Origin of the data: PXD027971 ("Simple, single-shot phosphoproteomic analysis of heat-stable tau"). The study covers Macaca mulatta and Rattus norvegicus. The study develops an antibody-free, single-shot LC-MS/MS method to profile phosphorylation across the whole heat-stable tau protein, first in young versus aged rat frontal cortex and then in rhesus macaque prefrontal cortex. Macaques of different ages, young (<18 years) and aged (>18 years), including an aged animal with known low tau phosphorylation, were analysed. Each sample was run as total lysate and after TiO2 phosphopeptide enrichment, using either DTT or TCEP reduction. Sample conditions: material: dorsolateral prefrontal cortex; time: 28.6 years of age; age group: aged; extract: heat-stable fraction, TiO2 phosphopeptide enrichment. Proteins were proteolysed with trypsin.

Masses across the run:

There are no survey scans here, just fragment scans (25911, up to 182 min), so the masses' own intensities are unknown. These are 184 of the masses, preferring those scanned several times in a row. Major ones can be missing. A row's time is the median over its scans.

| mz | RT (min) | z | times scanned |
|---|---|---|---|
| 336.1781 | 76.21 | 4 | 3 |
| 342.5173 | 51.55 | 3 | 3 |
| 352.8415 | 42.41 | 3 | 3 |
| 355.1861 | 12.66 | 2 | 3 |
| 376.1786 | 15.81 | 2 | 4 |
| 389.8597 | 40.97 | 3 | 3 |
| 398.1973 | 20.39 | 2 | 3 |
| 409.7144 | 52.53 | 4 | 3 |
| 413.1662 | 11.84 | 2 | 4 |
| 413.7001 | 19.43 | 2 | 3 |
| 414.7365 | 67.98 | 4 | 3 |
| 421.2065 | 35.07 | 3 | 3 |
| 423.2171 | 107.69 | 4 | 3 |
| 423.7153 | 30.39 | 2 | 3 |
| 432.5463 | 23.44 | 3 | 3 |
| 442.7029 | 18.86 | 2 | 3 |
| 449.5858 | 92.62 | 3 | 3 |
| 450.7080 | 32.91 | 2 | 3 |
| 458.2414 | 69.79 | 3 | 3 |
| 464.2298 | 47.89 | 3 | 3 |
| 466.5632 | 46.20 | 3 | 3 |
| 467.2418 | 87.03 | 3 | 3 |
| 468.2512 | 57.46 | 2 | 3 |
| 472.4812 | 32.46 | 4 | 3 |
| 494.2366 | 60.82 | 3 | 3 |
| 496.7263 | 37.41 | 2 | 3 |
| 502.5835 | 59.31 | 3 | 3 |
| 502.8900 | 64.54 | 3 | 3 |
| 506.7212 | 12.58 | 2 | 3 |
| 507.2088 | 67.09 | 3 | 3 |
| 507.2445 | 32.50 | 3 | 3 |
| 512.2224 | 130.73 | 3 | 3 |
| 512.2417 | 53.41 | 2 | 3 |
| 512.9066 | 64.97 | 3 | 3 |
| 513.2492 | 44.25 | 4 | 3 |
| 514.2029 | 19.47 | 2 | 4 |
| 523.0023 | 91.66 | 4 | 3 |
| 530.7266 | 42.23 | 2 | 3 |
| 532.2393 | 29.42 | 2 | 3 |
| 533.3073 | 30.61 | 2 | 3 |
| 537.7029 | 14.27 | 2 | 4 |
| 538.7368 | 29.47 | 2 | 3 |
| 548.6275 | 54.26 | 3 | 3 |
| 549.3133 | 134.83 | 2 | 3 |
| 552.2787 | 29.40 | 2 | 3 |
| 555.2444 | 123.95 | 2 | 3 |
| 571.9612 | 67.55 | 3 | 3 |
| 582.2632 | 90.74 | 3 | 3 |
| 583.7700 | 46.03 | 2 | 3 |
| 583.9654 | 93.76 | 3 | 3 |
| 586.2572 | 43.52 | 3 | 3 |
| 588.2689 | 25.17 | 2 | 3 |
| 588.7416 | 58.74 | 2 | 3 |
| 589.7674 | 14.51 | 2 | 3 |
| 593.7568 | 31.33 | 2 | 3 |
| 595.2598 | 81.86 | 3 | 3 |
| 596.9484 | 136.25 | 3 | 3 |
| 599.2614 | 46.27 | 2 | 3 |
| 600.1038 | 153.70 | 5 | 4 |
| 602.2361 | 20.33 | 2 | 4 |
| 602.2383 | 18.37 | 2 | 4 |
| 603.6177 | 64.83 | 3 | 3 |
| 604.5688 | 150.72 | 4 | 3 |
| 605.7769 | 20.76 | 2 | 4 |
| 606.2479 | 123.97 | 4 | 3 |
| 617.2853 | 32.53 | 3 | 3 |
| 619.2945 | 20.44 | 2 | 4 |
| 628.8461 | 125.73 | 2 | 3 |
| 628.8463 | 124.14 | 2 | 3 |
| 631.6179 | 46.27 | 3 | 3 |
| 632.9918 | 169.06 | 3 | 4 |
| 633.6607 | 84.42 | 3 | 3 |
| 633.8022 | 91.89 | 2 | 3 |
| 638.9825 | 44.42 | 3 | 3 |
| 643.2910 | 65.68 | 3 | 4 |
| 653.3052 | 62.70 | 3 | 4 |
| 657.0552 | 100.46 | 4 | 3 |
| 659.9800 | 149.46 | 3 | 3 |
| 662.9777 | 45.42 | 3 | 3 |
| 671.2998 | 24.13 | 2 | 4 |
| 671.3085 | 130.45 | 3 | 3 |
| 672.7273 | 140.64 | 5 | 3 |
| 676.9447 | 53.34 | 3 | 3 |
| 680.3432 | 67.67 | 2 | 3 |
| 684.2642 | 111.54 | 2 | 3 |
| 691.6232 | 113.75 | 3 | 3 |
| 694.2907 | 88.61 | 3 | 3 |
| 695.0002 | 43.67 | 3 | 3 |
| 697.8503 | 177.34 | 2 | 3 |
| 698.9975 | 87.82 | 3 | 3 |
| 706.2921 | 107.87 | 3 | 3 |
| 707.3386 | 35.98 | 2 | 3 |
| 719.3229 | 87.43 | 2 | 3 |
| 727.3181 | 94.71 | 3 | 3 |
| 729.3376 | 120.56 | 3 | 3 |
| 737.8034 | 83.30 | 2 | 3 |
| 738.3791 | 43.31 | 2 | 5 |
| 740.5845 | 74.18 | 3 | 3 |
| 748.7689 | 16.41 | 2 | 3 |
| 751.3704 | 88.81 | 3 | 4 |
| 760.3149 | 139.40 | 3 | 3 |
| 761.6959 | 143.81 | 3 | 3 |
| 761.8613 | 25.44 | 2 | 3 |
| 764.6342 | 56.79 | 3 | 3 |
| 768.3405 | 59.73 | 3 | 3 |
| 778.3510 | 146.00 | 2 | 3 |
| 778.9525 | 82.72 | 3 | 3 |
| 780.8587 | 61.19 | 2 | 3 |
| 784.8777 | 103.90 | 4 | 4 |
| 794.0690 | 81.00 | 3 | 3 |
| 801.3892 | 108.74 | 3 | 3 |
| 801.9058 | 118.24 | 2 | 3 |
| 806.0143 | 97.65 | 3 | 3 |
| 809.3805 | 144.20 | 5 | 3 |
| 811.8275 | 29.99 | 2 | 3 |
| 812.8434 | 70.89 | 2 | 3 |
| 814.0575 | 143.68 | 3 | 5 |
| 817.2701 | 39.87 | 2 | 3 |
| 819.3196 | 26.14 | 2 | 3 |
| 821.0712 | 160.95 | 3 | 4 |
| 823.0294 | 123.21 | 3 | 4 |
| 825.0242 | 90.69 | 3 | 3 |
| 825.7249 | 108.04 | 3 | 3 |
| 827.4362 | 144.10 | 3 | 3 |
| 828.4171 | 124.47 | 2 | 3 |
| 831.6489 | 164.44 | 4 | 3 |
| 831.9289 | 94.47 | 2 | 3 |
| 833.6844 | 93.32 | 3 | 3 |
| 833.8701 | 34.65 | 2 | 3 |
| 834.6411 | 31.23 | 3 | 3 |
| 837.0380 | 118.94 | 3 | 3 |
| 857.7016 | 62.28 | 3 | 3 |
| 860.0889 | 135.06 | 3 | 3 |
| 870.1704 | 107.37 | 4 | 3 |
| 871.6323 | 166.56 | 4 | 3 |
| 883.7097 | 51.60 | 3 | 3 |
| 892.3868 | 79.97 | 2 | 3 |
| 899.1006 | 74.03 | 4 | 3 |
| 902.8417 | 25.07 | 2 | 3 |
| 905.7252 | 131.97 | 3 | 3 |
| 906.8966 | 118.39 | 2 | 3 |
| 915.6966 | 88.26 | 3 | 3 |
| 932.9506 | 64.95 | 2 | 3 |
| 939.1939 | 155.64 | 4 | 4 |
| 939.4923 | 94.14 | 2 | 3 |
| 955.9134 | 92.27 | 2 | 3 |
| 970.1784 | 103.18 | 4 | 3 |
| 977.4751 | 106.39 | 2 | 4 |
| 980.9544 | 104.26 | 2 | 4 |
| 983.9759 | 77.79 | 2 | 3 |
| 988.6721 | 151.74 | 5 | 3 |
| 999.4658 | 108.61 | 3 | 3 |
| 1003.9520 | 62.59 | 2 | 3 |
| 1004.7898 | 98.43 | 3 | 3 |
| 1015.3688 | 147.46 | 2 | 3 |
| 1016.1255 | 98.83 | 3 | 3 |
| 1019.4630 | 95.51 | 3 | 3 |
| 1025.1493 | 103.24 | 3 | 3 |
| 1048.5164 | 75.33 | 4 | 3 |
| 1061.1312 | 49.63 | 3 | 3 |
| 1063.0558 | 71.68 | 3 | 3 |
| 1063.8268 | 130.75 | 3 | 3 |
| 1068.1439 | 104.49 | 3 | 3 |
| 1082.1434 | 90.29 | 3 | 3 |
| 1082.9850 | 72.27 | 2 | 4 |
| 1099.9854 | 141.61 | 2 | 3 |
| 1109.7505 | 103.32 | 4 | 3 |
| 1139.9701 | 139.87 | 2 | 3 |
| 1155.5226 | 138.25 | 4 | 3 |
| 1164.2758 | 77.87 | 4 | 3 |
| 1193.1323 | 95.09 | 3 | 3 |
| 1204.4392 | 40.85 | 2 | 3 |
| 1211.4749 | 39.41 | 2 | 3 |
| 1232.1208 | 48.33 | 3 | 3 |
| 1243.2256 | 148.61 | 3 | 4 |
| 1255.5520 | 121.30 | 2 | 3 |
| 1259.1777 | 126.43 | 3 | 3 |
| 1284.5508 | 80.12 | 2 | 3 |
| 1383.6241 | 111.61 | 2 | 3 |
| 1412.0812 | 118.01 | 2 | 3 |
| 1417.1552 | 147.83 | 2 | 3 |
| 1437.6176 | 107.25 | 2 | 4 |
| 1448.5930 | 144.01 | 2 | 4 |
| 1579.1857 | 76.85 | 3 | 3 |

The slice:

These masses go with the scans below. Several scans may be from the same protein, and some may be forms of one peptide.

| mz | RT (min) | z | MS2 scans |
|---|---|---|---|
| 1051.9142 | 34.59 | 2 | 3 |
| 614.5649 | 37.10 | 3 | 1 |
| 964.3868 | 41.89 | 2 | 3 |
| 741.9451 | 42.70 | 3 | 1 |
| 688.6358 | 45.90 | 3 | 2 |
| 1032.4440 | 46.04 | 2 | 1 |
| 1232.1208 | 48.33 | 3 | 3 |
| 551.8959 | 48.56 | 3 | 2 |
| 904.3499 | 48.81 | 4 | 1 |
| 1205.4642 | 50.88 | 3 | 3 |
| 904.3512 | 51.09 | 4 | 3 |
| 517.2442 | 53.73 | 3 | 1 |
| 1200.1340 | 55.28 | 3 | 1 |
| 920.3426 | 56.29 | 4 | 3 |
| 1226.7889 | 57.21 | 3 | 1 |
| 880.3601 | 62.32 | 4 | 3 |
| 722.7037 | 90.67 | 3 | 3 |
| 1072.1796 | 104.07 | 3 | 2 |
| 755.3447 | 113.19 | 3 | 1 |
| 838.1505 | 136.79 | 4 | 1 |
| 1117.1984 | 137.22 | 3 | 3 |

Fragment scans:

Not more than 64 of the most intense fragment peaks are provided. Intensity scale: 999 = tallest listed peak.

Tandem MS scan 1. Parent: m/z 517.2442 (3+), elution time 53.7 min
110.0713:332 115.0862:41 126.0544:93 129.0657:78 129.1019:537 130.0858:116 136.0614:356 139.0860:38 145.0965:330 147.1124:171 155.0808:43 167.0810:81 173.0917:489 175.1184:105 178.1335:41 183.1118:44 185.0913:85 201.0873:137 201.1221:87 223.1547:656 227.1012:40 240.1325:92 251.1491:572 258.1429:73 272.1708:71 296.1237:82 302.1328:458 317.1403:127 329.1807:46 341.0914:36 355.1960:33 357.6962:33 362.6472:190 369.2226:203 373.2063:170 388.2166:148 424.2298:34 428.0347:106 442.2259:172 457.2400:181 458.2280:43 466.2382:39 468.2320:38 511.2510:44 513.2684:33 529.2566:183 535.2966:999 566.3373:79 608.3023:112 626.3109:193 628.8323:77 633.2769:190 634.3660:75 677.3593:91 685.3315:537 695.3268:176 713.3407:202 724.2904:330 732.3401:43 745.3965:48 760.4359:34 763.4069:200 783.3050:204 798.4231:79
Proposed peptides:
1. AEEKAPSLPSS(ph)PEK | 90%
2. AEEKAPSLPS(ph)SPEK | 10%
Protein: Ankyrin-3 (EGK_19834, G7N2F0)
Identified fragments for the leading candidate:
* 129.1019 = y1-H2O
* 173.0917 = a2
* 302.1328 = a3
* 724.2904 = y6
* 713.3407 = b7
* 626.3109 = b6
* 362.6472 = y6^2
* 529.2566 = b5
* 695.3268 = b7-H2O
* 442.2259 = y4-H3PO4
* 147.1124 = y1
* 373.2063 = y3
* 201.0873 = b2
* 130.0858 = y1-NH3
* 608.3023 = b6-H2O
* 258.1429 = y2-H2O
* 329.1807 = internal EKA
* 511.2510 = b5-H2O
* 458.2280 = b4
* 355.1960 = y3-H2O

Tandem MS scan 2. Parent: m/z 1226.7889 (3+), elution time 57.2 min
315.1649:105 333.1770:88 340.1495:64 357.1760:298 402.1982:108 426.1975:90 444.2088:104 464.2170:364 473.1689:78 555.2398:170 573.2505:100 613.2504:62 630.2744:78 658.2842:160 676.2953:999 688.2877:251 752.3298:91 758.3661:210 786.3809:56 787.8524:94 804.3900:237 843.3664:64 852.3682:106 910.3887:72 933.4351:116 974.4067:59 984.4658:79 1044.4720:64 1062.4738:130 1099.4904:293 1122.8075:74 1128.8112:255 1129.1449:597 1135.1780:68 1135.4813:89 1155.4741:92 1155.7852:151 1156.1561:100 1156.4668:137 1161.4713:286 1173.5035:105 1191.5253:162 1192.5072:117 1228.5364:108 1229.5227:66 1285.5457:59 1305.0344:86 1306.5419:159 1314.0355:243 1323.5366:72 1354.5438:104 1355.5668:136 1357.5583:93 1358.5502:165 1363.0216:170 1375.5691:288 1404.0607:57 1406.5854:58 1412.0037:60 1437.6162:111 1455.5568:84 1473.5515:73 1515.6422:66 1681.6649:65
Proposed peptides:
1. NLESEGKPEDEGS(ph)T(ph)EDEAKS(ph)DEEEKPDMEGK | 95%
Protein: Transcription elongation factor A like 5 (TCEAL5, F6XD25)
Identified fragments:
* 676.2953 = y6
* 464.2170 = y4
* 357.1760 = b3
* 1099.4904 = b10
* 1375.5691 = y12-H3PO4
* 688.2877 = y12-H3PO4^2
* 804.3900 = y7
* 758.3661 = b7
* 555.2398 = b5-H2O
* 1191.5253 = y10
* 658.2842 = y6-H2O
* 1306.5419 = y11
* 1062.4738 = y9
* 933.4351 = y8
* 402.1982 = internal SEGK
* 1228.5364 = b11
* 852.3682 = y15-H3PO4^2
* 1173.5035 = y10-H2O
* 315.1649 = y3-H2O
* 444.2088 = b4
* 573.2505 = b5
* 787.8524 = y14-H3PO4^2
* 752.3298 = y13-H3PO4^2
* 426.1975 = b4-H2O
* 333.1770 = y3
* 984.4658 = b9
* 473.1689 = internal PDME
* 630.2744 = b6
* 1473.5515 = y12
* 340.1495 = b3-NH3
* 1044.4720 = y9-H2O
* 613.2504 = b6-NH3
* 1412.0037 = y24-H3PO4^2
* 1285.5457 = b12
* 974.4067 = y17-H3PO4^2
* 786.3809 = y7-H2O

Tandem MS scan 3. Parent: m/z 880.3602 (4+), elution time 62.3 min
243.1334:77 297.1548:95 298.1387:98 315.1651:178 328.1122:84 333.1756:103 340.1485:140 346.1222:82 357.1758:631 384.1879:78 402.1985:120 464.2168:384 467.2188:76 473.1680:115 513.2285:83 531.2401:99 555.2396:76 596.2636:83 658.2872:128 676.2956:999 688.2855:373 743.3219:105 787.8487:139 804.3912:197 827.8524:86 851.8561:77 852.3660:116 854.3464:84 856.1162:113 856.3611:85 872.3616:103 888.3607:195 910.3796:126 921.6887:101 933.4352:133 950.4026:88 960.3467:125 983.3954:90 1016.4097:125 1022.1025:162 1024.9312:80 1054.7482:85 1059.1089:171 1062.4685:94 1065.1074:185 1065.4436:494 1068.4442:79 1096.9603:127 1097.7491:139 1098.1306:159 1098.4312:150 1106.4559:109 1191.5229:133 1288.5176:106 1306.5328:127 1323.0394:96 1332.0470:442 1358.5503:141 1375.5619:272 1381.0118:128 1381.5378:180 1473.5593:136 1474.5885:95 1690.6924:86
Relative to scan 2, the neutral mass is about 159.93 Da lighter. Shared peaks include that scan's y4, y6, y7, y8, y9, y10, y11 and y12.
Proposed peptides:
1. NLESEGKPEDEGSTEDEAKS(ph)DEEEKPDMEGK | 99%
Protein: Transcription elongation factor A like 5 (TCEAL5, F6XD25)
Identified fragments:
* 676.2956 = y6
* 357.1758 = b3
* 1332.0470 = y24-H3PO4^2
* 464.2168 = y4
* 688.2855 = y12-H3PO4^2
* 1375.5619 = y12-H3PO4
* 804.3912 = y7
* 315.1651 = y3-H2O
* 1098.4312 = b20-NH3^2
* 340.1485 = b3-NH3
* 1097.7491 = y29^3
* 787.8487 = y14-H3PO4^2
* 1473.5593 = y12
* 1191.5229 = y10
* 933.4352 = y8
* 1381.0118 = y24^2
* 658.2872 = y6-H2O
* 1096.9603 = y20-H3PO4^2
* 1306.5328 = y11
* 402.1985 = internal SEGK
* 852.3660 = y15-H3PO4^2
* 473.1680 = internal PDME
* 1288.5176 = y11-H2O
* 333.1756 = y3
* 1062.4685 = y9
* 950.4026 = b18-H2O^2
* 1054.7482 = y28^3
* 328.1122 = internal ESE-H2O
* 596.2636 = y10^2
* 346.1222 = internal ESE
* 1024.9312 = y18-H3PO4^2
* 1068.4442 = y19-H3PO4^2
* 243.1334 = internal LE
* 467.2188 = y8^2
* 555.2396 = b5-H2O

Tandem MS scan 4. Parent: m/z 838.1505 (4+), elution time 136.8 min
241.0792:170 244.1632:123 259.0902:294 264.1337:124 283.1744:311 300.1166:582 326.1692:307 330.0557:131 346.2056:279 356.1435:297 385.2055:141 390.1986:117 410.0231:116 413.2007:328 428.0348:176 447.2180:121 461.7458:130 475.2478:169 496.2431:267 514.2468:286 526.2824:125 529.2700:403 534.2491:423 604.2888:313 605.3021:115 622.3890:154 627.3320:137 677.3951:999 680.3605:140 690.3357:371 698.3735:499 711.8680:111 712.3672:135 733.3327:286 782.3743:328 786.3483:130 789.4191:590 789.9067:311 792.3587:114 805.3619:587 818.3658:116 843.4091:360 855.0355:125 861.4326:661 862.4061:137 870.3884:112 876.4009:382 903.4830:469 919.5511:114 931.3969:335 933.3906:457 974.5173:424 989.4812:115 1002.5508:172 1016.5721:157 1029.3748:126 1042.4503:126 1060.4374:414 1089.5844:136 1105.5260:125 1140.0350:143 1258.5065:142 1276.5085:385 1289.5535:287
Proposed peptides:
1. TPDSLIAYIPGKPSPIPEVSEES(ph)EEEEQAK | 90%
Protein: Ankyrin-3 (EGK_19834, G7N2F0)
Identified fragments:
* 861.4326 = b8
* 300.1166 = internal PDS
* 698.3735 = b7
* 974.5173 = b9
* 1060.4374 = y9-H3PO4
* 1276.5085 = y11-H3PO4
* 843.4091 = b8-H2O
* 931.3969 = y8-H3PO4
* 413.2007 = internal PDSL
* 604.2888 = y5
* 283.1744 = internal PGK
* 326.1692 = internal PEV
* 514.2468 = b5
* 733.3327 = y6
* 346.2056 = y3
* 496.2431 = b5-H2O
* 475.2478 = y4
* 680.3605 = b7-H2O
* 627.3320 = b6
* 712.3672 = b14-NH3^2
* 1029.3748 = y8
* 526.2824 = internal PDSLI

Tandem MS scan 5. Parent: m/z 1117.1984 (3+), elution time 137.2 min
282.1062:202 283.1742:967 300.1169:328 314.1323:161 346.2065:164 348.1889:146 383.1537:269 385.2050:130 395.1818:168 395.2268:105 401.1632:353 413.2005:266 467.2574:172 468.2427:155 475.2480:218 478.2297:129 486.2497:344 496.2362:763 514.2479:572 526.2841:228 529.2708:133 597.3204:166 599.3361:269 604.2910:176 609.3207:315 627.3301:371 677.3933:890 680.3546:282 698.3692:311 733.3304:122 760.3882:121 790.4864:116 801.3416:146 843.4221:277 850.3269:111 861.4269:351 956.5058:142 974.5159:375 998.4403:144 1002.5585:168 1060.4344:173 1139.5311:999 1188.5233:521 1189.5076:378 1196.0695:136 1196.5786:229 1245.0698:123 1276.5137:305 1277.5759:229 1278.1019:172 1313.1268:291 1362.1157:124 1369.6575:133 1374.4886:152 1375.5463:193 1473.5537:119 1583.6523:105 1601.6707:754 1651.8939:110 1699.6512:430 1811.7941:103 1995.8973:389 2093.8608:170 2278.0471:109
Same neutral mass as scan 4, at another charge and at about the same time. Shared peaks include that scan's b6, b7, b8, b9, y3, y4, y5 and y6.
Proposed peptides:
1. TPDSLIAYIPGKPSPIPEVSEES(ph)EEEEQAK | 80%
2. TPDSLIAYIPGKPSPIPEVS(ph)EESEEEEQAK | 10%
Protein: Ankyrin-3 (EGK_19834, G7N2F0)
Identified fragments for the leading candidate:
* 1139.5311 = y21-H3PO4^2
* 283.1742 = internal PGK
* 496.2362 = b5-H2O
* 1601.6707 = y14-H3PO4
* 514.2479 = b5
* 1188.5233 = y21^2
* 1699.6512 = y14
* 1995.8973 = y18-H3PO4
* 974.5159 = b9
* 627.3301 = b6
* 401.1632 = b4
* 861.4269 = b8
* 486.2497 = a5
* 300.1169 = internal PDS
* 609.3207 = b6-H2O
* 698.3692 = b7
* 1276.5137 = y11-H3PO4
* 1313.1268 = y24-H3PO4^2
* 680.3546 = b7-H2O
* 843.4221 = b8-H2O
* 599.3361 = a6
* 383.1537 = b4-H2O
* 413.2005 = internal PDSL
* 1196.5786 = y22-H3PO4^2 isotope
* 526.2841 = internal PDSLI
* 475.2480 = y4
* 282.1062 = internal PDS-H2O
* 604.2910 = y5
* 1060.4344 = y9-H3PO4
* 467.2574 = internal PGKPS
* 2093.8608 = y18
* 597.3204 = internal PDSLIA
* 346.2065 = y3
* 314.1323 = b3
* 1374.4886 = y11
* 348.1889 = internal IAY
* 801.3416 = y14-H3PO4^2
* 998.4403 = y18-H3PO4^2
* 956.5058 = b9-H2O
* 1196.0695 = y22-H3PO4^2
* 1369.6575 = y25-H3PO4^2
* 1362.1157 = y24^2
* 1245.0698 = y22^2
* 733.3304 = y6
* 1473.5537 = y12
* 850.3269 = y14^2
* 2278.0471 = y21-H3PO4
* 395.2268 = internal PSPI
* 1811.7941 = y16-H3PO4

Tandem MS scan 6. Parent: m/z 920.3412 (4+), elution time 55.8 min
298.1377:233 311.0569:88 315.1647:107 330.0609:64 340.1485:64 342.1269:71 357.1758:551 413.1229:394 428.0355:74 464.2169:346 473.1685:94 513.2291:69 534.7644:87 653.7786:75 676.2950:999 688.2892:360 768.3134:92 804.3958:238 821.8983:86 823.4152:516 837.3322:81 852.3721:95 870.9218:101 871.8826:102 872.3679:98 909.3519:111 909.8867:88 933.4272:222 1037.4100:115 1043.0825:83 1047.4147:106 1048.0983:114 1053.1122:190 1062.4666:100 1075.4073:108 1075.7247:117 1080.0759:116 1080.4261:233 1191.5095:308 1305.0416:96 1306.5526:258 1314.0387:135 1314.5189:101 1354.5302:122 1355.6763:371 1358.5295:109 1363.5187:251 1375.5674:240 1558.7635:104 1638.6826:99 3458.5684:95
Proposed peptides:
1. NLESEGKPEDEGS(ph)T(ph)EDEAKS(ph)DEEEKPDMEGK | 40%
2. NLES(ph)EGKPEDEGS(ph)TEDEAKS(ph)DEEEKPDMEGK | 35%
3. NLES(ph)EGKPEDEGST(ph)EDEAKS(ph)DEEEKPDMEGK | 15%
Protein: Transcription elongation factor A like 5 (TCEAL5, F6XD25)
Identified fragments for the leading candidate:
* 676.2950 = y6
* 357.1758 = b3
* 688.2892 = y12-H3PO4^2
* 464.2169 = y4
* 1191.5095 = y10
* 1306.5526 = y11
* 1375.5674 = y12-H3PO4
* 804.3958 = y7
* 933.4272 = y8
* 315.1647 = y3-H2O
* 1062.4666 = y9
* 852.3721 = y15-H3PO4^2
* 473.1685 = internal PDME
* 768.3134 = b14-H3PO4^2
* 909.8867 = y16-H3PO4^2
* 653.7786 = y11^2
* 342.1269 = internal PED
* 340.1485 = b3-NH3

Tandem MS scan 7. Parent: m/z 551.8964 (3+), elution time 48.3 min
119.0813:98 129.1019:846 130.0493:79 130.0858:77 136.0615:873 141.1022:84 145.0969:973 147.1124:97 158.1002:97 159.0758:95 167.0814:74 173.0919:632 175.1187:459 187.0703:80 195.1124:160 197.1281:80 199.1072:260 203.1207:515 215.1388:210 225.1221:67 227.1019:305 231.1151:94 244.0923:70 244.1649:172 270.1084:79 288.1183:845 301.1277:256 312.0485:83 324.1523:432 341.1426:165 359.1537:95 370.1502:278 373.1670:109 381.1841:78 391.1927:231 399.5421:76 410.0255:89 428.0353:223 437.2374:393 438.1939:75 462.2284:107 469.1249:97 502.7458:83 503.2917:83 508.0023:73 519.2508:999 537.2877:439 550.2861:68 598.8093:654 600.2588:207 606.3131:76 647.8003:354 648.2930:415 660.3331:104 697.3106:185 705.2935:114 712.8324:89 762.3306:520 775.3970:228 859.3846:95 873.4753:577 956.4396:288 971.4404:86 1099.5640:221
Proposed peptides:
1. MVYHS(ph)PPGGEGASER | 99%
Protein: Ankyrin-3 (EGK_19834, G7N2F0)
Identified fragments:
* 519.2508 = y5
* 288.1183 = internal ASE
* 762.3306 = y8
* 203.1207 = a2
* 175.1187 = y1
* 648.2930 = y6
* 956.4396 = y10
* 391.1927 = y3
* 600.2588 = b5-H3PO4
* 697.3106 = b6-H3PO4
* 341.1426 = internal PGGE
* 462.2284 = y4
* 859.3846 = y9
* 231.1151 = b2
* 712.8324 = y14-H3PO4^2
* 270.1084 = internal ASE-H2O
* 438.1939 = internal PPGGE
* 244.0923 = internal GGE

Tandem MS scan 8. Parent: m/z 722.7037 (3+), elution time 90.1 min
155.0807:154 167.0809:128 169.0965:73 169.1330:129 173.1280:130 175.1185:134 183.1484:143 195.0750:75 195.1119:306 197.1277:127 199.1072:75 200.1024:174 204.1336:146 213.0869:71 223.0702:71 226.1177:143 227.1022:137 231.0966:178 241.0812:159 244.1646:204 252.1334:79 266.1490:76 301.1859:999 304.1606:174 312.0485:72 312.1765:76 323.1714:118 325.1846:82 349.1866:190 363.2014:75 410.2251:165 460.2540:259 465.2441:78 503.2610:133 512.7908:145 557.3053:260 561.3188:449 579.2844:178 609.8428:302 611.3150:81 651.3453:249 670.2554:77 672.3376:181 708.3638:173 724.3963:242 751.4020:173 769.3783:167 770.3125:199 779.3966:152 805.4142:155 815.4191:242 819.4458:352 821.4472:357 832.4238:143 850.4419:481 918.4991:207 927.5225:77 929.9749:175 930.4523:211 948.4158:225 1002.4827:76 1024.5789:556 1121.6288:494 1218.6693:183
Proposed peptides:
1. AQSVS(ph)PVQAPPPGGSAQLLPGK | 75%
2. AQS(ph)VSPVQAPPPGGSAQLLPGK | 15%
Protein: Protein capicua homolog (CIC, A0A1D5R6C9)
Identified fragments for the leading candidate:
* 301.1859 = y3
* 1024.5789 = y11
* 1121.6288 = y12
* 850.4419 = b9-H3PO4
* 561.3188 = y12^2
* 609.8428 = y13^2
* 651.3453 = b7-H3PO4
* 948.4158 = b9
* 349.1866 = internal PPPG
* 1218.6693 = y13
* 200.1024 = b2
* 779.3966 = b8-H3PO4
* 204.1336 = y2
* 512.7908 = y11^2
* 325.1846 = internal PVQ
* 252.1334 = internal PPG
* 927.5225 = y10
* 266.1490 = internal APP
* 363.2014 = internal APPP

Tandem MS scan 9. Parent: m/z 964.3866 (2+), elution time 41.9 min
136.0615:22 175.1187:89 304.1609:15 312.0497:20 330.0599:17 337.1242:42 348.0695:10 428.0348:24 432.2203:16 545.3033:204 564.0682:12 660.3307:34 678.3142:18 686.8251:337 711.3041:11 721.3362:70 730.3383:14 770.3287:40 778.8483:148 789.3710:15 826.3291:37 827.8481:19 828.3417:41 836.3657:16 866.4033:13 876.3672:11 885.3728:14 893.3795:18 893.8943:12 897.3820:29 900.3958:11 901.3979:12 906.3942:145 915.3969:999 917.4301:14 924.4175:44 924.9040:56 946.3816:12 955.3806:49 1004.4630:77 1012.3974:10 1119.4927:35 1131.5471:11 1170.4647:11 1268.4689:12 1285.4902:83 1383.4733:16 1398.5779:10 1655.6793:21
Proposed peptides:
1. GTDDS(ph)PRDSQEDLQER | 99%
Protein: Transcription elongation factor A like 5 (TCEAL5, F6XD25)
Identified fragments:
* 915.3969 = p-H3PO4^2
* 686.8251 = y11^2
* 545.3033 = y4
* 778.8483 = y13-H3PO4^2
* 175.1187 = y1
* 1285.4902 = b12-H3PO4
* 1004.4630 = y8
* 721.3362 = y12-H3PO4^2
* 955.3806 = p-H2O^2
* 828.3417 = b15-H3PO4^2
* 770.3287 = y12^2
* 826.3291 = b8-H3PO4
* 1119.4927 = y9
* 660.3307 = y5
* 1655.6793 = b15-H3PO4
* 678.3142 = y11-NH3^2
* 432.2203 = y3
* 836.3657 = y14-H3PO4^2
* 1383.4733 = b12
* 789.3710 = y6
* 304.1609 = y2
* 917.4301 = y7
* 1170.4647 = b11-H3PO4
* 711.3041 = b7-H3PO4
* 1398.5779 = b13-H3PO4

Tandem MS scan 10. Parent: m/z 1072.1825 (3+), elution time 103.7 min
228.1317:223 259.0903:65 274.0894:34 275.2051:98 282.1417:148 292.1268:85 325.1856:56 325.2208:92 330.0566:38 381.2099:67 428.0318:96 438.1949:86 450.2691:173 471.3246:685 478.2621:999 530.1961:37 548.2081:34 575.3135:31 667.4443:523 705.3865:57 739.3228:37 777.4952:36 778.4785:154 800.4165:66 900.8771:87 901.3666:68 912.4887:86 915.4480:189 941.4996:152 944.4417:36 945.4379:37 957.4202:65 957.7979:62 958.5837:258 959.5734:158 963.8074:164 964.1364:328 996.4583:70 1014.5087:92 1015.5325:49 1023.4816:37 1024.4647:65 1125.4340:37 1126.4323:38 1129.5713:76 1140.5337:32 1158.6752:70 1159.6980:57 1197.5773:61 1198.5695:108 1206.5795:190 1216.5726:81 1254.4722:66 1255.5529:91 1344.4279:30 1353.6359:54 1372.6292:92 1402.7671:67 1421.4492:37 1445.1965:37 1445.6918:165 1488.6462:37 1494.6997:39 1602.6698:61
Proposed peptides:
1. VQPPSPVPPGADVSDS(ph)SDDESIYQPVPVKK | 35%
2. VQPPSPVPPGADVS(ph)DSSDDESIYQPVPVKK | 30%
3. VQPPSPVPPGADVSDSS(ph)DDESIYQPVPVKK | 25%
Protein: Ankyrin-3 (EGK_19834, G7N2F0)
Identified fragments for the leading candidate:
* 478.2621 = internal PPSPV
* 471.3246 = y4
* 667.4443 = y6
* 958.5837 = y8
* 228.1317 = b2
* 1206.5795 = y23-H3PO4^2
* 778.4785 = y7-NH3
* 282.1417 = internal PPS
* 275.2051 = y2
* 325.2208 = internal PVK
* 1255.5529 = y23^2
* 438.1949 = internal PPGAD
* 996.4583 = y28^3
* 1158.6752 = y10
* 381.2099 = internal PSPV
* 1402.7671 = y12
* 705.3865 = b7
* 325.1856 = b3
* 1353.6359 = y25^2
* 1445.1965 = y28-H3PO4^2
* 575.3135 = internal PPSPVP

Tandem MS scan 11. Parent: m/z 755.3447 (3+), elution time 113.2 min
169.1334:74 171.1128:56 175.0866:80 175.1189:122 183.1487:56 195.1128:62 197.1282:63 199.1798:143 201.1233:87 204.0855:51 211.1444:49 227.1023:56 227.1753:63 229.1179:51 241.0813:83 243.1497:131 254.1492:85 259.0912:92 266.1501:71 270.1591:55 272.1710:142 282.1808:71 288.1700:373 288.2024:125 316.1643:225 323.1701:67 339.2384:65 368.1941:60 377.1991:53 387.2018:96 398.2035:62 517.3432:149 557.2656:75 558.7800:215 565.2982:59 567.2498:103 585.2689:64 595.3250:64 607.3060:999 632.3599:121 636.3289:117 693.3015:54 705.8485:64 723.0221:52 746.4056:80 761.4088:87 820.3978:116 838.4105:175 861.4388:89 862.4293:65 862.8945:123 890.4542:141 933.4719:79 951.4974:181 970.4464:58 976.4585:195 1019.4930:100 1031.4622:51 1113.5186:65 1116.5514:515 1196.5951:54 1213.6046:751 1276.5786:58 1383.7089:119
Proposed peptides:
1. LLSQHS(ph)IEYHDDELSELR | 90%
2. LLS(ph)QHSIEYHDDELSELR | 5%
Protein: Ankyrin-3 (EGK_19834, G7N2F0)
Identified fragments for the leading candidate:
* 976.4585 = y8
* 199.1798 = a2
* 288.2024 = y2
* 862.8945 = y14-H3PO4^2
* 175.1189 = y1
* 567.2498 = b9-H2O^2
* 861.4388 = y7
* 746.4056 = y6
* 557.2656 = y9^2
* 1113.5186 = y9
* 227.1753 = b2
* 1276.5786 = y10
* 970.4464 = b8-H2O
* 693.3015 = b11-H2O^2

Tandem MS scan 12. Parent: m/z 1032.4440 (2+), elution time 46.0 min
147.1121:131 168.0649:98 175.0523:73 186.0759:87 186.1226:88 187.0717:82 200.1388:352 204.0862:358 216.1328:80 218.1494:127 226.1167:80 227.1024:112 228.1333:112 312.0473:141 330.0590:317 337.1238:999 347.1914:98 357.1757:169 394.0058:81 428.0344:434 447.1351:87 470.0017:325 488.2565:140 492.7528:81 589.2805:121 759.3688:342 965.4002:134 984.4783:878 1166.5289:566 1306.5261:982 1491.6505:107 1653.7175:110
Proposed peptides:
1. NLESEGKPEDEGSTEDEAK | 99%
Protein: Transcription elongation factor A like 5 (TCEAL5, F6XD25)
Identified fragments:
* 1306.5261 = y12
* 200.1388 = a2
* 357.1757 = b3
* 965.4002 = y9
* 147.1121 = y1
* 218.1494 = y2
* 228.1333 = b2
* 1491.6505 = y14
* 347.1914 = y3

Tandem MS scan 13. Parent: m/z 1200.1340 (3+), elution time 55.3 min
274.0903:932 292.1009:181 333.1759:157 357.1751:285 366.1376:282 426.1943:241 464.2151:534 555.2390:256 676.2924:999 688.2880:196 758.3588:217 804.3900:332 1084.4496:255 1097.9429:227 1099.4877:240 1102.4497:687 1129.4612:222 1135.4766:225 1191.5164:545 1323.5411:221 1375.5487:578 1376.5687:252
Proposed peptides:
1. NLESEGKPEDEGS(ph)TEDEAKS(ph)DEEEKPDMEGK | 45%
2. NLESEGKPEDEGST(ph)EDEAKS(ph)DEEEKPDMEGK | 20%
3. NLESEGKPEDEGS(ph)T(ph)EDEAKSDEEEKPDMEGK | 15%
Protein: Transcription elongation factor A like 5 (TCEAL5, F6XD25)
Identified fragments for the leading candidate:
* 676.2924 = y6
* 1191.5164 = y10
* 464.2151 = y4
* 804.3900 = y7
* 357.1751 = b3
* 555.2390 = b5-H2O
* 426.1943 = b4-H2O
* 1099.4877 = b10
* 758.3588 = b7
* 688.2880 = y12-H3PO4^2
* 333.1759 = y3

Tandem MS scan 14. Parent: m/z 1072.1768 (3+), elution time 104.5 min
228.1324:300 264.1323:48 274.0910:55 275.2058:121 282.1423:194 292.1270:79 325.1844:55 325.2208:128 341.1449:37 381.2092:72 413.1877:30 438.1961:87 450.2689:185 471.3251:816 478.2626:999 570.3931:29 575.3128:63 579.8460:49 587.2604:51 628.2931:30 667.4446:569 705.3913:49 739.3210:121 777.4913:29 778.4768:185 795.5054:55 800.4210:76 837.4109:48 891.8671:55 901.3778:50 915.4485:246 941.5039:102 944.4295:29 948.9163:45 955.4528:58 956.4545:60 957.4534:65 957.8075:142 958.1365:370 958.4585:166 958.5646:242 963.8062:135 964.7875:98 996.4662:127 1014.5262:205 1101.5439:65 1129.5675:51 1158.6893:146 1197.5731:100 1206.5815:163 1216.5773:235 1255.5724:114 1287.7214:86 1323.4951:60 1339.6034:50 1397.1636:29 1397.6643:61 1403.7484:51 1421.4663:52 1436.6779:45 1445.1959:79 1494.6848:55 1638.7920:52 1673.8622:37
Proposed peptides:
1. VQPPSPVPPGADVSDSS(ph)DDESIYQPVPVKK | 45%
2. VQPPSPVPPGADVSDS(ph)SDDESIYQPVPVKK | 35%
3. VQPPSPVPPGADVS(ph)DSSDDESIYQPVPVKK | 5%
Protein: Ankyrin-3 (EGK_19834, G7N2F0)
Identified fragments for the leading candidate:
* 478.2626 = internal PPSPV
* 471.3251 = y4
* 667.4446 = y6
* 228.1324 = b2
* 958.5646 = y8
* 282.1423 = internal PPS
* 778.4768 = y7-NH3
* 1206.5815 = y23-H3PO4^2
* 1158.6893 = y10
* 325.2208 = internal PVK
* 996.4662 = y28^3
* 275.2058 = y2
* 1255.5724 = y23^2
* 438.1961 = internal PPGAD
* 1287.7214 = y11
* 1445.1959 = y28-H3PO4^2
* 381.2092 = internal PSPV
* 575.3128 = internal PPSPVP
* 795.5054 = y7
* 325.1844 = b3
* 579.8460 = y10^2
* 705.3913 = b7
* 837.4109 = y15-H3PO4^2
* 264.1323 = internal PPS-H2O
* 341.1449 = internal PGAD
* 570.3931 = y5

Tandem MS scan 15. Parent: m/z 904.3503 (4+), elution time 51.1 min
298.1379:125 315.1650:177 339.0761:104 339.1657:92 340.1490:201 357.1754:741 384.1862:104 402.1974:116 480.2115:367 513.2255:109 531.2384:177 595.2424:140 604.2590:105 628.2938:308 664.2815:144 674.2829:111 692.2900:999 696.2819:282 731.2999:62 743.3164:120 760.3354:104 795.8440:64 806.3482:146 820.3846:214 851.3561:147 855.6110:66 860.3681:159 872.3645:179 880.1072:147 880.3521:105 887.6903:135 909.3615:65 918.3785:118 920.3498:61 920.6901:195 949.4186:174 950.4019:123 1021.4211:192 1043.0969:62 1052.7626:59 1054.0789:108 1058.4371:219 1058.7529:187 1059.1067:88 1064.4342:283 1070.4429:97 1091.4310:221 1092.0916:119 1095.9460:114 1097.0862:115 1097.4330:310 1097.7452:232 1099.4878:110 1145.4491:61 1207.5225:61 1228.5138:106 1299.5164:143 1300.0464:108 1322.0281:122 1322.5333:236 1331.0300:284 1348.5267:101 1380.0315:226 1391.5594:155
Relative to scan 2, this peptide measures about 63.97 Da lighter. Shared peaks include that scan's b3, b10 and b11.
Proposed peptides:
1. NLESEGKPEDEGS(ph)TEDEAKS(ph)DEEEKPDM(ox)EGK | 65%
2. NLESEGKPEDEGST(ph)EDEAKS(ph)DEEEKPDM(ox)EGK | 35%
Protein: Transcription elongation factor A like 5 (TCEAL5, F6XD25)
Identified fragments for the leading candidate:
* 692.2900 = y6
* 357.1754 = b3
* 480.2115 = y4
* 628.2938 = y6-CH4SO
* 696.2819 = y12-H3PO4^2
* 1322.5333 = y11
* 1380.0315 = y24-H3PO4^2
* 820.3846 = y7
* 340.1490 = b3-NH3
* 315.1650 = y3-H2O
* 531.2384 = y5-CH4SO
* 949.4186 = y8
* 860.3681 = y15-H3PO4^2
* 1391.5594 = y12-H3PO4
* 595.2424 = y5
* 950.4019 = b18-H3PO4^2
* 402.1974 = internal SEGK
* 674.2829 = y6-H2O
* 1099.4878 = b10
* 1228.5138 = b11
* 604.2590 = y10^2
* 760.3354 = y13-H3PO4^2
* 339.1657 = b3-H2O
* 909.3615 = y15^2
* 795.8440 = y14-H3PO4^2
* 1207.5225 = y10

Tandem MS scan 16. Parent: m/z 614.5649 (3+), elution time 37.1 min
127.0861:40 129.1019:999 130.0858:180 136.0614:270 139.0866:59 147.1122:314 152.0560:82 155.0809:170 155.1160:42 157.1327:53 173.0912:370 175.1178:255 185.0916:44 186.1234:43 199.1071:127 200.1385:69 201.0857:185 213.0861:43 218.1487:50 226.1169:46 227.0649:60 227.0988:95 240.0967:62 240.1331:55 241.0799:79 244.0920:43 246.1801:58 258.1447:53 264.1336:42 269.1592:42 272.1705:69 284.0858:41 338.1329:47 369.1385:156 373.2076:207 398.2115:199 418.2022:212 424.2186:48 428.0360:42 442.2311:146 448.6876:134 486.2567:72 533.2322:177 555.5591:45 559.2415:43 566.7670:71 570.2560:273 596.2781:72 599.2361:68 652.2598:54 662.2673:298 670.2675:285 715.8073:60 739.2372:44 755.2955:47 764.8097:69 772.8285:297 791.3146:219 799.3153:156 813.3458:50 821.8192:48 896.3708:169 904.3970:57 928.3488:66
Proposed peptides: unidentified

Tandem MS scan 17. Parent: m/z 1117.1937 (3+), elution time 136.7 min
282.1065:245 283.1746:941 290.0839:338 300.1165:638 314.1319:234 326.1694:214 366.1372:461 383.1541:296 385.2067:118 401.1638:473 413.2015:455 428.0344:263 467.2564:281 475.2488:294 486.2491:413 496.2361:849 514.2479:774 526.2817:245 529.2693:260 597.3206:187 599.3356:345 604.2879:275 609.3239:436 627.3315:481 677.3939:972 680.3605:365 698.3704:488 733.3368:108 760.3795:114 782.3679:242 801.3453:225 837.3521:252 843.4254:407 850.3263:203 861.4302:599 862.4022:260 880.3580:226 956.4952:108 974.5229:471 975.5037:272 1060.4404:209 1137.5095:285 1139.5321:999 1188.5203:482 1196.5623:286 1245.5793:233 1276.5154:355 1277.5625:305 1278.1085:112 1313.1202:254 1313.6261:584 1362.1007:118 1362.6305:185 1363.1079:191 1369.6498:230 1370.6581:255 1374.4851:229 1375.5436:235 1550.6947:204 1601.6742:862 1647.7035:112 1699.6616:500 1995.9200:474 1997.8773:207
The same neutral mass as scan 4, at another charge and at about the same time. Recurring here: scan 4's b5, b6, b7, b8, b9, y4, y5 and y6.
Proposed peptides:
1. TPDSLIAYIPGKPSPIPEVSEES(ph)EEEEQAK | 80%
2. TPDSLIAYIPGKPSPIPEVS(ph)EESEEEEQAK | 5%
Protein: Ankyrin-3 (EGK_19834, G7N2F0)
Identified fragments for the leading candidate:
* 1139.5321 = y21-H3PO4^2
* 283.1746 = internal PGK
* 1601.6742 = y14-H3PO4
* 496.2361 = b5-H2O
* 514.2479 = b5
* 300.1165 = internal PDS
* 861.4302 = b8
* 1313.6261 = y24-H3PO4^2 isotope
* 1699.6616 = y14
* 698.3704 = b7
* 1188.5203 = y21^2
* 627.3315 = b6
* 401.1638 = b4
* 974.5229 = b9
* 413.2015 = internal PDSL
* 609.3239 = b6-H2O
* 486.2491 = a5
* 843.4254 = b8-H2O
* 680.3605 = b7-H2O
* 1276.5154 = y11-H3PO4
* 599.3356 = a6
* 383.1541 = b4-H2O
* 475.2488 = y4
* 467.2564 = internal PGKPS
* 604.2879 = y5
* 1313.1202 = y24-H3PO4^2
* 526.2817 = internal PDSLI
* 282.1065 = internal PDS-H2O
* 314.1319 = b3
* 1374.4851 = y11
* 801.3453 = y14-H3PO4^2
* 326.1694 = internal PEV
* 1060.4404 = y9-H3PO4
* 850.3263 = y14^2
* 597.3206 = internal PDSLIA
* 1362.1007 = y24^2
* 956.4952 = b9-H2O
* 733.3368 = y6

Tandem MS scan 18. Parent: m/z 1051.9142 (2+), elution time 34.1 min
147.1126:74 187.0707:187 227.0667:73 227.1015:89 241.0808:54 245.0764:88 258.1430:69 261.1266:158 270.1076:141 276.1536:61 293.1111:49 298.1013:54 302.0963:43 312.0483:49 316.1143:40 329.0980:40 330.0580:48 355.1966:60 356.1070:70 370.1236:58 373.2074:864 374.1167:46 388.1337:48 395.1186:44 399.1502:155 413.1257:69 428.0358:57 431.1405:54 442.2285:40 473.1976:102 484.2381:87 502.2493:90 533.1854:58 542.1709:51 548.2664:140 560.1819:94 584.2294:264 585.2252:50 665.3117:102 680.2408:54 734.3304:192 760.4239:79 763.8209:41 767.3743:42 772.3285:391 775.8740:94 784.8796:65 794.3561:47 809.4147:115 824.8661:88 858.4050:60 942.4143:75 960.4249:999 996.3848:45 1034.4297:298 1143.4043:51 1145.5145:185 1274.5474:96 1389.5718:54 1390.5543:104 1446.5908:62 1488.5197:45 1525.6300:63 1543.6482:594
Proposed peptides:
1. EDEGEPGDEGQPEGEGSQEK | 99%
Protein: Transcription elongation factor A like 5 (TCEAL5, F6XD25)
Identified fragments:
* 960.4249 = y9
* 1543.6482 = y15
* 772.3285 = y15^2
* 584.2294 = internal PGDEGQ
* 734.3304 = y7
* 187.0707 = internal EG
* 1145.5145 = y11
* 399.1502 = internal EPGD
* 270.1076 = internal PGD
* 548.2664 = y5
* 1274.5474 = y12
* 560.1819 = b5
* 227.1015 = internal EP
* 245.0764 = b2
* 942.4143 = y9-H2O
* 147.1126 = y1
* 227.0667 = b2-H2O
* 356.1070 = b3-H2O
* 258.1430 = y2-H2O
* 413.1257 = b4-H2O
* 1525.6300 = y15-H2O
* 1446.5908 = y14
* 276.1536 = y2
* 431.1405 = b4
* 298.1013 = internal EGE-H2O
* 1389.5718 = y13
* 542.1709 = b5-H2O
* 1143.4043 = b11
* 374.1167 = b3
* 302.0963 = internal DEG
* 763.8209 = y15-NH3^2
* 316.1143 = internal EGE

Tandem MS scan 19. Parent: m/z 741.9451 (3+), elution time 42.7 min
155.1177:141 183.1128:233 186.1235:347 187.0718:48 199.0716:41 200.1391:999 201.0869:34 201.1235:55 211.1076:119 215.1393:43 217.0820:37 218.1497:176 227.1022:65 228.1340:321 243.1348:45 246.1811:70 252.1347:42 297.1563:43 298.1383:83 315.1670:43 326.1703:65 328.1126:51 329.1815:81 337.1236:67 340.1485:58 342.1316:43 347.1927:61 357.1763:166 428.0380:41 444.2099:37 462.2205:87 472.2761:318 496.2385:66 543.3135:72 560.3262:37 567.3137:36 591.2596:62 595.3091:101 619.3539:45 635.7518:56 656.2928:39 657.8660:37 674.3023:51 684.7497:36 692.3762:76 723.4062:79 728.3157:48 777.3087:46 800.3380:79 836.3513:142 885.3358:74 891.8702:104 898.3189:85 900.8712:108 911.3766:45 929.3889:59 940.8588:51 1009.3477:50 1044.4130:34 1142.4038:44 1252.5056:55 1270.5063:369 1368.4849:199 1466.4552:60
Relative to scan 12, the neutral mass is about 159.94 Da heavier. The peaks in common include scan 12's b2, b3, y2 and y3. Moved by the same mass: scan 12's y12 to 1466.4552.
Proposed peptides:
1. NLESEGKPEDEGS(ph)T(ph)EDEAK | 99%
Protein: Transcription elongation factor A like 5 (TCEAL5, F6XD25)
Identified fragments:
* 200.1391 = a2
* 186.1235 = internal GK
* 228.1340 = b2
* 1368.4849 = y12-H3PO4
* 218.1497 = y2
* 357.1763 = b3
* 211.1076 = b2-NH3
* 462.2205 = y4
* 898.3189 = y8-H3PO4
* 329.1815 = a3
* 885.3358 = y16-H3PO4^2
* 227.1022 = internal PE
* 591.2596 = y5
* 347.1927 = y3
* 1466.4552 = y12
* 340.1485 = b3-NH3
* 201.1235 = y2-NH3
* 674.3023 = y6-H3PO4
* 187.0718 = internal EG
* 777.3087 = y14-H3PO4^2
* 243.1348 = internal LE
* 315.1670 = internal EGK
* 215.1393 = internal LE-CO
* 342.1316 = internal PED
* 297.1563 = internal EGK-H2O
* 199.0716 = internal ES-H2O
* 217.0820 = internal ES
* 444.2099 = b4
* 684.7497 = y12-H3PO4^2
* 201.0869 = internal EA

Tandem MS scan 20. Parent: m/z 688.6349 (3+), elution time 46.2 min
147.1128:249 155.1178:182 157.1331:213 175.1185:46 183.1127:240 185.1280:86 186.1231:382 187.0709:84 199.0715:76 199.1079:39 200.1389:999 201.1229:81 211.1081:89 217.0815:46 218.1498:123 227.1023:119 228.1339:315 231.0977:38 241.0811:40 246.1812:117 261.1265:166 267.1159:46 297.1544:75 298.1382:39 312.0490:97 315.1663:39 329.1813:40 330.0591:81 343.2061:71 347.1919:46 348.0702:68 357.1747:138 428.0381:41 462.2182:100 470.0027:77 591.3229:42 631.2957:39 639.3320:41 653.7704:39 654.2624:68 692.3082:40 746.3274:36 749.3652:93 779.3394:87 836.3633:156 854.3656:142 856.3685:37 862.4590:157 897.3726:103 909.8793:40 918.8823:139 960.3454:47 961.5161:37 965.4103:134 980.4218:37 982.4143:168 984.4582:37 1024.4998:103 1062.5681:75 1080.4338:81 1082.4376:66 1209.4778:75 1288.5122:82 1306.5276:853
The same neutral mass as scan 12, at another charge and at about the same time. The peaks in common include that scan's b2, b3, y1, y2, y3, y9 and y12.
Proposed peptides:
1. NLESEGKPEDEGSTEDEAK | 99%
Protein: Transcription elongation factor A like 5 (TCEAL5, F6XD25)
Identified fragments:
* 200.1389 = a2
* 1306.5276 = y12
* 186.1231 = internal GK
* 228.1339 = b2
* 147.1128 = y1
* 836.3633 = y8
* 854.3656 = y16^2
* 918.8823 = y17^2
* 357.1747 = b3
* 965.4103 = y9
* 218.1498 = y2
* 227.1023 = internal PE
* 462.2182 = y4
* 211.1081 = b2-NH3
* 779.3394 = y7
* 187.0709 = internal EG
* 1288.5122 = y12-H2O
* 1080.4338 = y10
* 201.1229 = y2-NH3
* 199.0715 = internal ES-H2O
* 1209.4778 = y11
* 297.1544 = internal EGK-H2O
* 347.1919 = y3
* 217.0815 = internal ES
* 692.3082 = y6
* 909.8793 = y17-H2O^2
* 329.1813 = a3
* 199.1079 = internal PE-CO
* 315.1663 = internal EGK
* 653.7704 = y12^2
* 231.0977 = internal TE
* 984.4582 = b9
* 746.3274 = y14^2

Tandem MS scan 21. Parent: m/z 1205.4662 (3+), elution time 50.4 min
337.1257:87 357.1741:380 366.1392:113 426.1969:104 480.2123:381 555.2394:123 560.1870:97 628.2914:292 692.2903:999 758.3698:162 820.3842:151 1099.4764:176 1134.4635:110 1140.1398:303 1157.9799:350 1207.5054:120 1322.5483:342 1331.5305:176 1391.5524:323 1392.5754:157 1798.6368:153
Proposed peptides:
1. NLESEGKPEDEGS(ph)TEDEAKS(ph)DEEEKPDM(ox)EGK | 45%
2. NLESEGKPEDEGST(ph)EDEAKS(ph)DEEEKPDM(ox)EGK | 25%
3. NLESEGKPEDEGS(ph)T(ph)EDEAKSDEEEKPDM(ox)EGK | 15%
Protein: Transcription elongation factor A like 5 (TCEAL5, F6XD25)
Identified fragments for the leading candidate:
* 692.2903 = y6
* 480.2123 = y4
* 357.1741 = b3
* 1322.5483 = y11
* 1391.5524 = y12-H3PO4
* 628.2914 = y6-CH4SO
* 1099.4764 = b10
* 758.3698 = b7
* 820.3842 = y7
* 555.2394 = b5-H2O
* 1207.5054 = y10
* 426.1969 = b4-H2O

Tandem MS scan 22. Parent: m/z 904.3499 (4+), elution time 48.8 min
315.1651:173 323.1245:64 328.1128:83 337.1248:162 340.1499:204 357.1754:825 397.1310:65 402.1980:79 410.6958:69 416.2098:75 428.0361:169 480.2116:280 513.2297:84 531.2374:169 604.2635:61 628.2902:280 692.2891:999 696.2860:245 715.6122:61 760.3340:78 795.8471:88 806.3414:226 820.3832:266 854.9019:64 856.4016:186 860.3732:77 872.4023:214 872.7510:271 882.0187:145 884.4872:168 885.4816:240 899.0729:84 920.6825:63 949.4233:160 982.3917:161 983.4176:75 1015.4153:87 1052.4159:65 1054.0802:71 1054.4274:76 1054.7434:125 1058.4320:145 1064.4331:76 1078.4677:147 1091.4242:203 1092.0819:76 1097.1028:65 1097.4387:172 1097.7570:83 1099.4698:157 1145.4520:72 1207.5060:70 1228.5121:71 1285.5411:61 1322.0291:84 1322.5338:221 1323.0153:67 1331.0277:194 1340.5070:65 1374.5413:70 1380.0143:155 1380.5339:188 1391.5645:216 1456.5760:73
Relative to scan 2, the neutral mass is about 63.97 Da lighter. The peaks in common include that scan's b3, b11 and b12.
Proposed peptides:
1. NLESEGKPEDEGS(ph)TEDEAKS(ph)DEEEKPDM(ox)EGK | 65%
2. NLESEGKPEDEGST(ph)EDEAKS(ph)DEEEKPDM(ox)EGK | 35%
Protein: Transcription elongation factor A like 5 (TCEAL5, F6XD25)
Identified fragments for the leading candidate:
* 692.2891 = y6
* 357.1754 = b3
* 480.2116 = y4
* 628.2902 = y6-CH4SO
* 820.3832 = y7
* 696.2860 = y12-H3PO4^2
* 1322.5338 = y11
* 1391.5645 = y12-H3PO4
* 340.1499 = b3-NH3
* 315.1651 = y3-H2O
* 531.2374 = y5-CH4SO
* 982.3917 = y17-H3PO4^2
* 949.4233 = y8
* 1380.0143 = y24-H3PO4^2
* 1078.4677 = y9
* 795.8471 = y14-H3PO4^2
* 402.1980 = internal SEGK
* 760.3340 = y13-H3PO4^2
* 860.3732 = y15-H3PO4^2
* 1054.4274 = b19-H2O^2
* 416.2098 = y4-CH4SO
* 1228.5121 = b11
* 1207.5060 = y10
* 410.6958 = y7^2
* 1285.5411 = b12
* 604.2635 = y10^2

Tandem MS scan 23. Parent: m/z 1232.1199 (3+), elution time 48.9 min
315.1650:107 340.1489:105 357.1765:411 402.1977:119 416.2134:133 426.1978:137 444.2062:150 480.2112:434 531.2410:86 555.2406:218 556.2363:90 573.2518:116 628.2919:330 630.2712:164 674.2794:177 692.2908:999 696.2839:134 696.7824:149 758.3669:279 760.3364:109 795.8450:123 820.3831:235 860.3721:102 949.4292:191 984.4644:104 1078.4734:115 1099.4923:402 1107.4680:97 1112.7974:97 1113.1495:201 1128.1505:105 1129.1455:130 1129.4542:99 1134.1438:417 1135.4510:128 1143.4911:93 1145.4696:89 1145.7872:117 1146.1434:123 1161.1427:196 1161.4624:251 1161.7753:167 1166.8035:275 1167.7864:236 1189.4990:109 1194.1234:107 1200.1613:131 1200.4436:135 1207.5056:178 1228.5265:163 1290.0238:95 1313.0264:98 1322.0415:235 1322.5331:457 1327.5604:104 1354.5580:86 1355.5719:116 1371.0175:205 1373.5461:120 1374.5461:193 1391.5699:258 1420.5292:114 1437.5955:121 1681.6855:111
Against scan 2, this peptide measures about 15.99 Da heavier. Shared peaks include that scan's b3, b4, b5, b6, b7, b9, b10 and b11. Moved by the same mass: scan 2's y4 to 480.2112, y6 to 692.2908, y7 to 820.3831, y8 to 949.4292, y9 to 1078.4734.
Proposed peptides:
1. NLESEGKPEDEGS(ph)T(ph)EDEAKS(ph)DEEEKPDM(ox)EGK | 95%
Protein: Transcription elongation factor A like 5 (TCEAL5, F6XD25)
Identified fragments:
* 692.2908 = y6
* 1322.5331 = y11
* 480.2112 = y4
* 357.1765 = b3
* 1099.4923 = b10
* 628.2919 = y6-CH4SO
* 758.3669 = b7
* 1391.5699 = y12-H3PO4
* 820.3831 = y7
* 555.2406 = b5-H2O
* 949.4292 = y8
* 1207.5056 = y10
* 674.2794 = y6-H2O
* 630.2712 = b6
* 1228.5265 = b11
* 444.2062 = b4
* 696.7824 = y12-H3PO4^2 isotope
* 426.1978 = b4-H2O
* 696.2839 = y12-H3PO4^2
* 416.2134 = a4
* 795.8450 = y14-H3PO4^2
* 402.1977 = internal SEGK
* 573.2518 = b5
* 1355.5719 = b13-H3PO4 isotope
* 1078.4734 = y9
* 1189.4990 = y10-H2O
* 760.3364 = y13-H3PO4^2
* 315.1650 = y3-H2O
* 340.1489 = b3-NH3
* 984.4644 = b9
* 860.3721 = y15-H3PO4^2
* 531.2410 = y5-CH4SO
* 1354.5580 = b13-H3PO4

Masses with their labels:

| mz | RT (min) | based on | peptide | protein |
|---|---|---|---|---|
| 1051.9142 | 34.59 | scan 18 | EDEGEPGDEGQPEGEGSQEK | TCEAL5 |
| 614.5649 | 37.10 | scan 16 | not assigned | - |
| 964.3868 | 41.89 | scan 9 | GTDDS(ph)PRDSQEDLQER | TCEAL5 |
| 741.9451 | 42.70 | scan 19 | NLESEGKPEDEGS(ph)T(ph)EDEAK | TCEAL5 |
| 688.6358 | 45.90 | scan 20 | NLESEGKPEDEGSTEDEAK | TCEAL5 |
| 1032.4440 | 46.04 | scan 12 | NLESEGKPEDEGSTEDEAK | TCEAL5 |
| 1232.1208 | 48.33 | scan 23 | NLESEGKPEDEGS(ph)T(ph)EDEAKS(ph)DEEEKPDM(ox)EGK | TCEAL5 |
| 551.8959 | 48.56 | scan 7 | MVYHS(ph)PPGGEGASER | Ankyrin-3 (G7N2F0) |
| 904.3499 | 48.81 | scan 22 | NLESEGKPEDEGS(ph)TEDEAKS(ph)DEEEKPDM(ox)EGK (site uncertain) | TCEAL5 |
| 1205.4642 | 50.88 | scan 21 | NLESEGKPEDEGS(ph)TEDEAKS(ph)DEEEKPDM(ox)EGK (site uncertain) | TCEAL5 |
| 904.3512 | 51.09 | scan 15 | NLESEGKPEDEGS(ph)TEDEAKS(ph)DEEEKPDM(ox)EGK (site uncertain) | TCEAL5 |
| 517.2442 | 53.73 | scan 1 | AEEKAPSLPSS(ph)PEK (site uncertain) | Ankyrin-3 (G7N2F0) |
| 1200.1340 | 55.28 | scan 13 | NLESEGKPEDEGS(ph)TEDEAKS(ph)DEEEKPDMEGK (site uncertain) | TCEAL5 |
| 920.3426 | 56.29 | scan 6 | NLESEGKPEDEGS(ph)T(ph)EDEAKS(ph)DEEEKPDMEGK (site uncertain) | TCEAL5 |
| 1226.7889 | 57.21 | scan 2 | NLESEGKPEDEGS(ph)T(ph)EDEAKS(ph)DEEEKPDMEGK | TCEAL5 |
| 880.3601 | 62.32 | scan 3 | NLESEGKPEDEGSTEDEAKS(ph)DEEEKPDMEGK | TCEAL5 |
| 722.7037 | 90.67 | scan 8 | AQSVS(ph)PVQAPPPGGSAQLLPGK (site uncertain) | CIC |
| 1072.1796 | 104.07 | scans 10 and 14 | VQPPSPVPPGADVSDSS(ph)DDESIYQPVPVKK (site uncertain) | Ankyrin-3 (G7N2F0) |
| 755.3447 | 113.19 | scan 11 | LLSQHS(ph)IEYHDDELSELR (site uncertain) | Ankyrin-3 (G7N2F0) |
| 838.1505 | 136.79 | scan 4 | TPDSLIAYIPGKPSPIPEVSEES(ph)EEEEQAK | Ankyrin-3 (G7N2F0) |
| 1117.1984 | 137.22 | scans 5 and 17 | TPDSLIAYIPGKPSPIPEVSEES(ph)EEEEQAK (site uncertain) | Ankyrin-3 (G7N2F0) |

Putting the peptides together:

- Scans 1, 4, 5, 7, 10, 11, 14 and 17: 5 peptides of Ankyrin-3 (EGK_19834, G7N2F0). These scans cover residues 2252-2266, 2440-2457, 2662-2675, 3185-3214 and 3302-3331 of its 4376 residues.
- Scans 2, 3, 6, 9, 12, 13, 15, 18, 19, 20, 21, 22 and 23: 4 peptides of Transcription elongation factor A like 5 (TCEAL5, F6XD25). These scans cover residues 17-47, 55-74 and 123-138 of its 206 residues.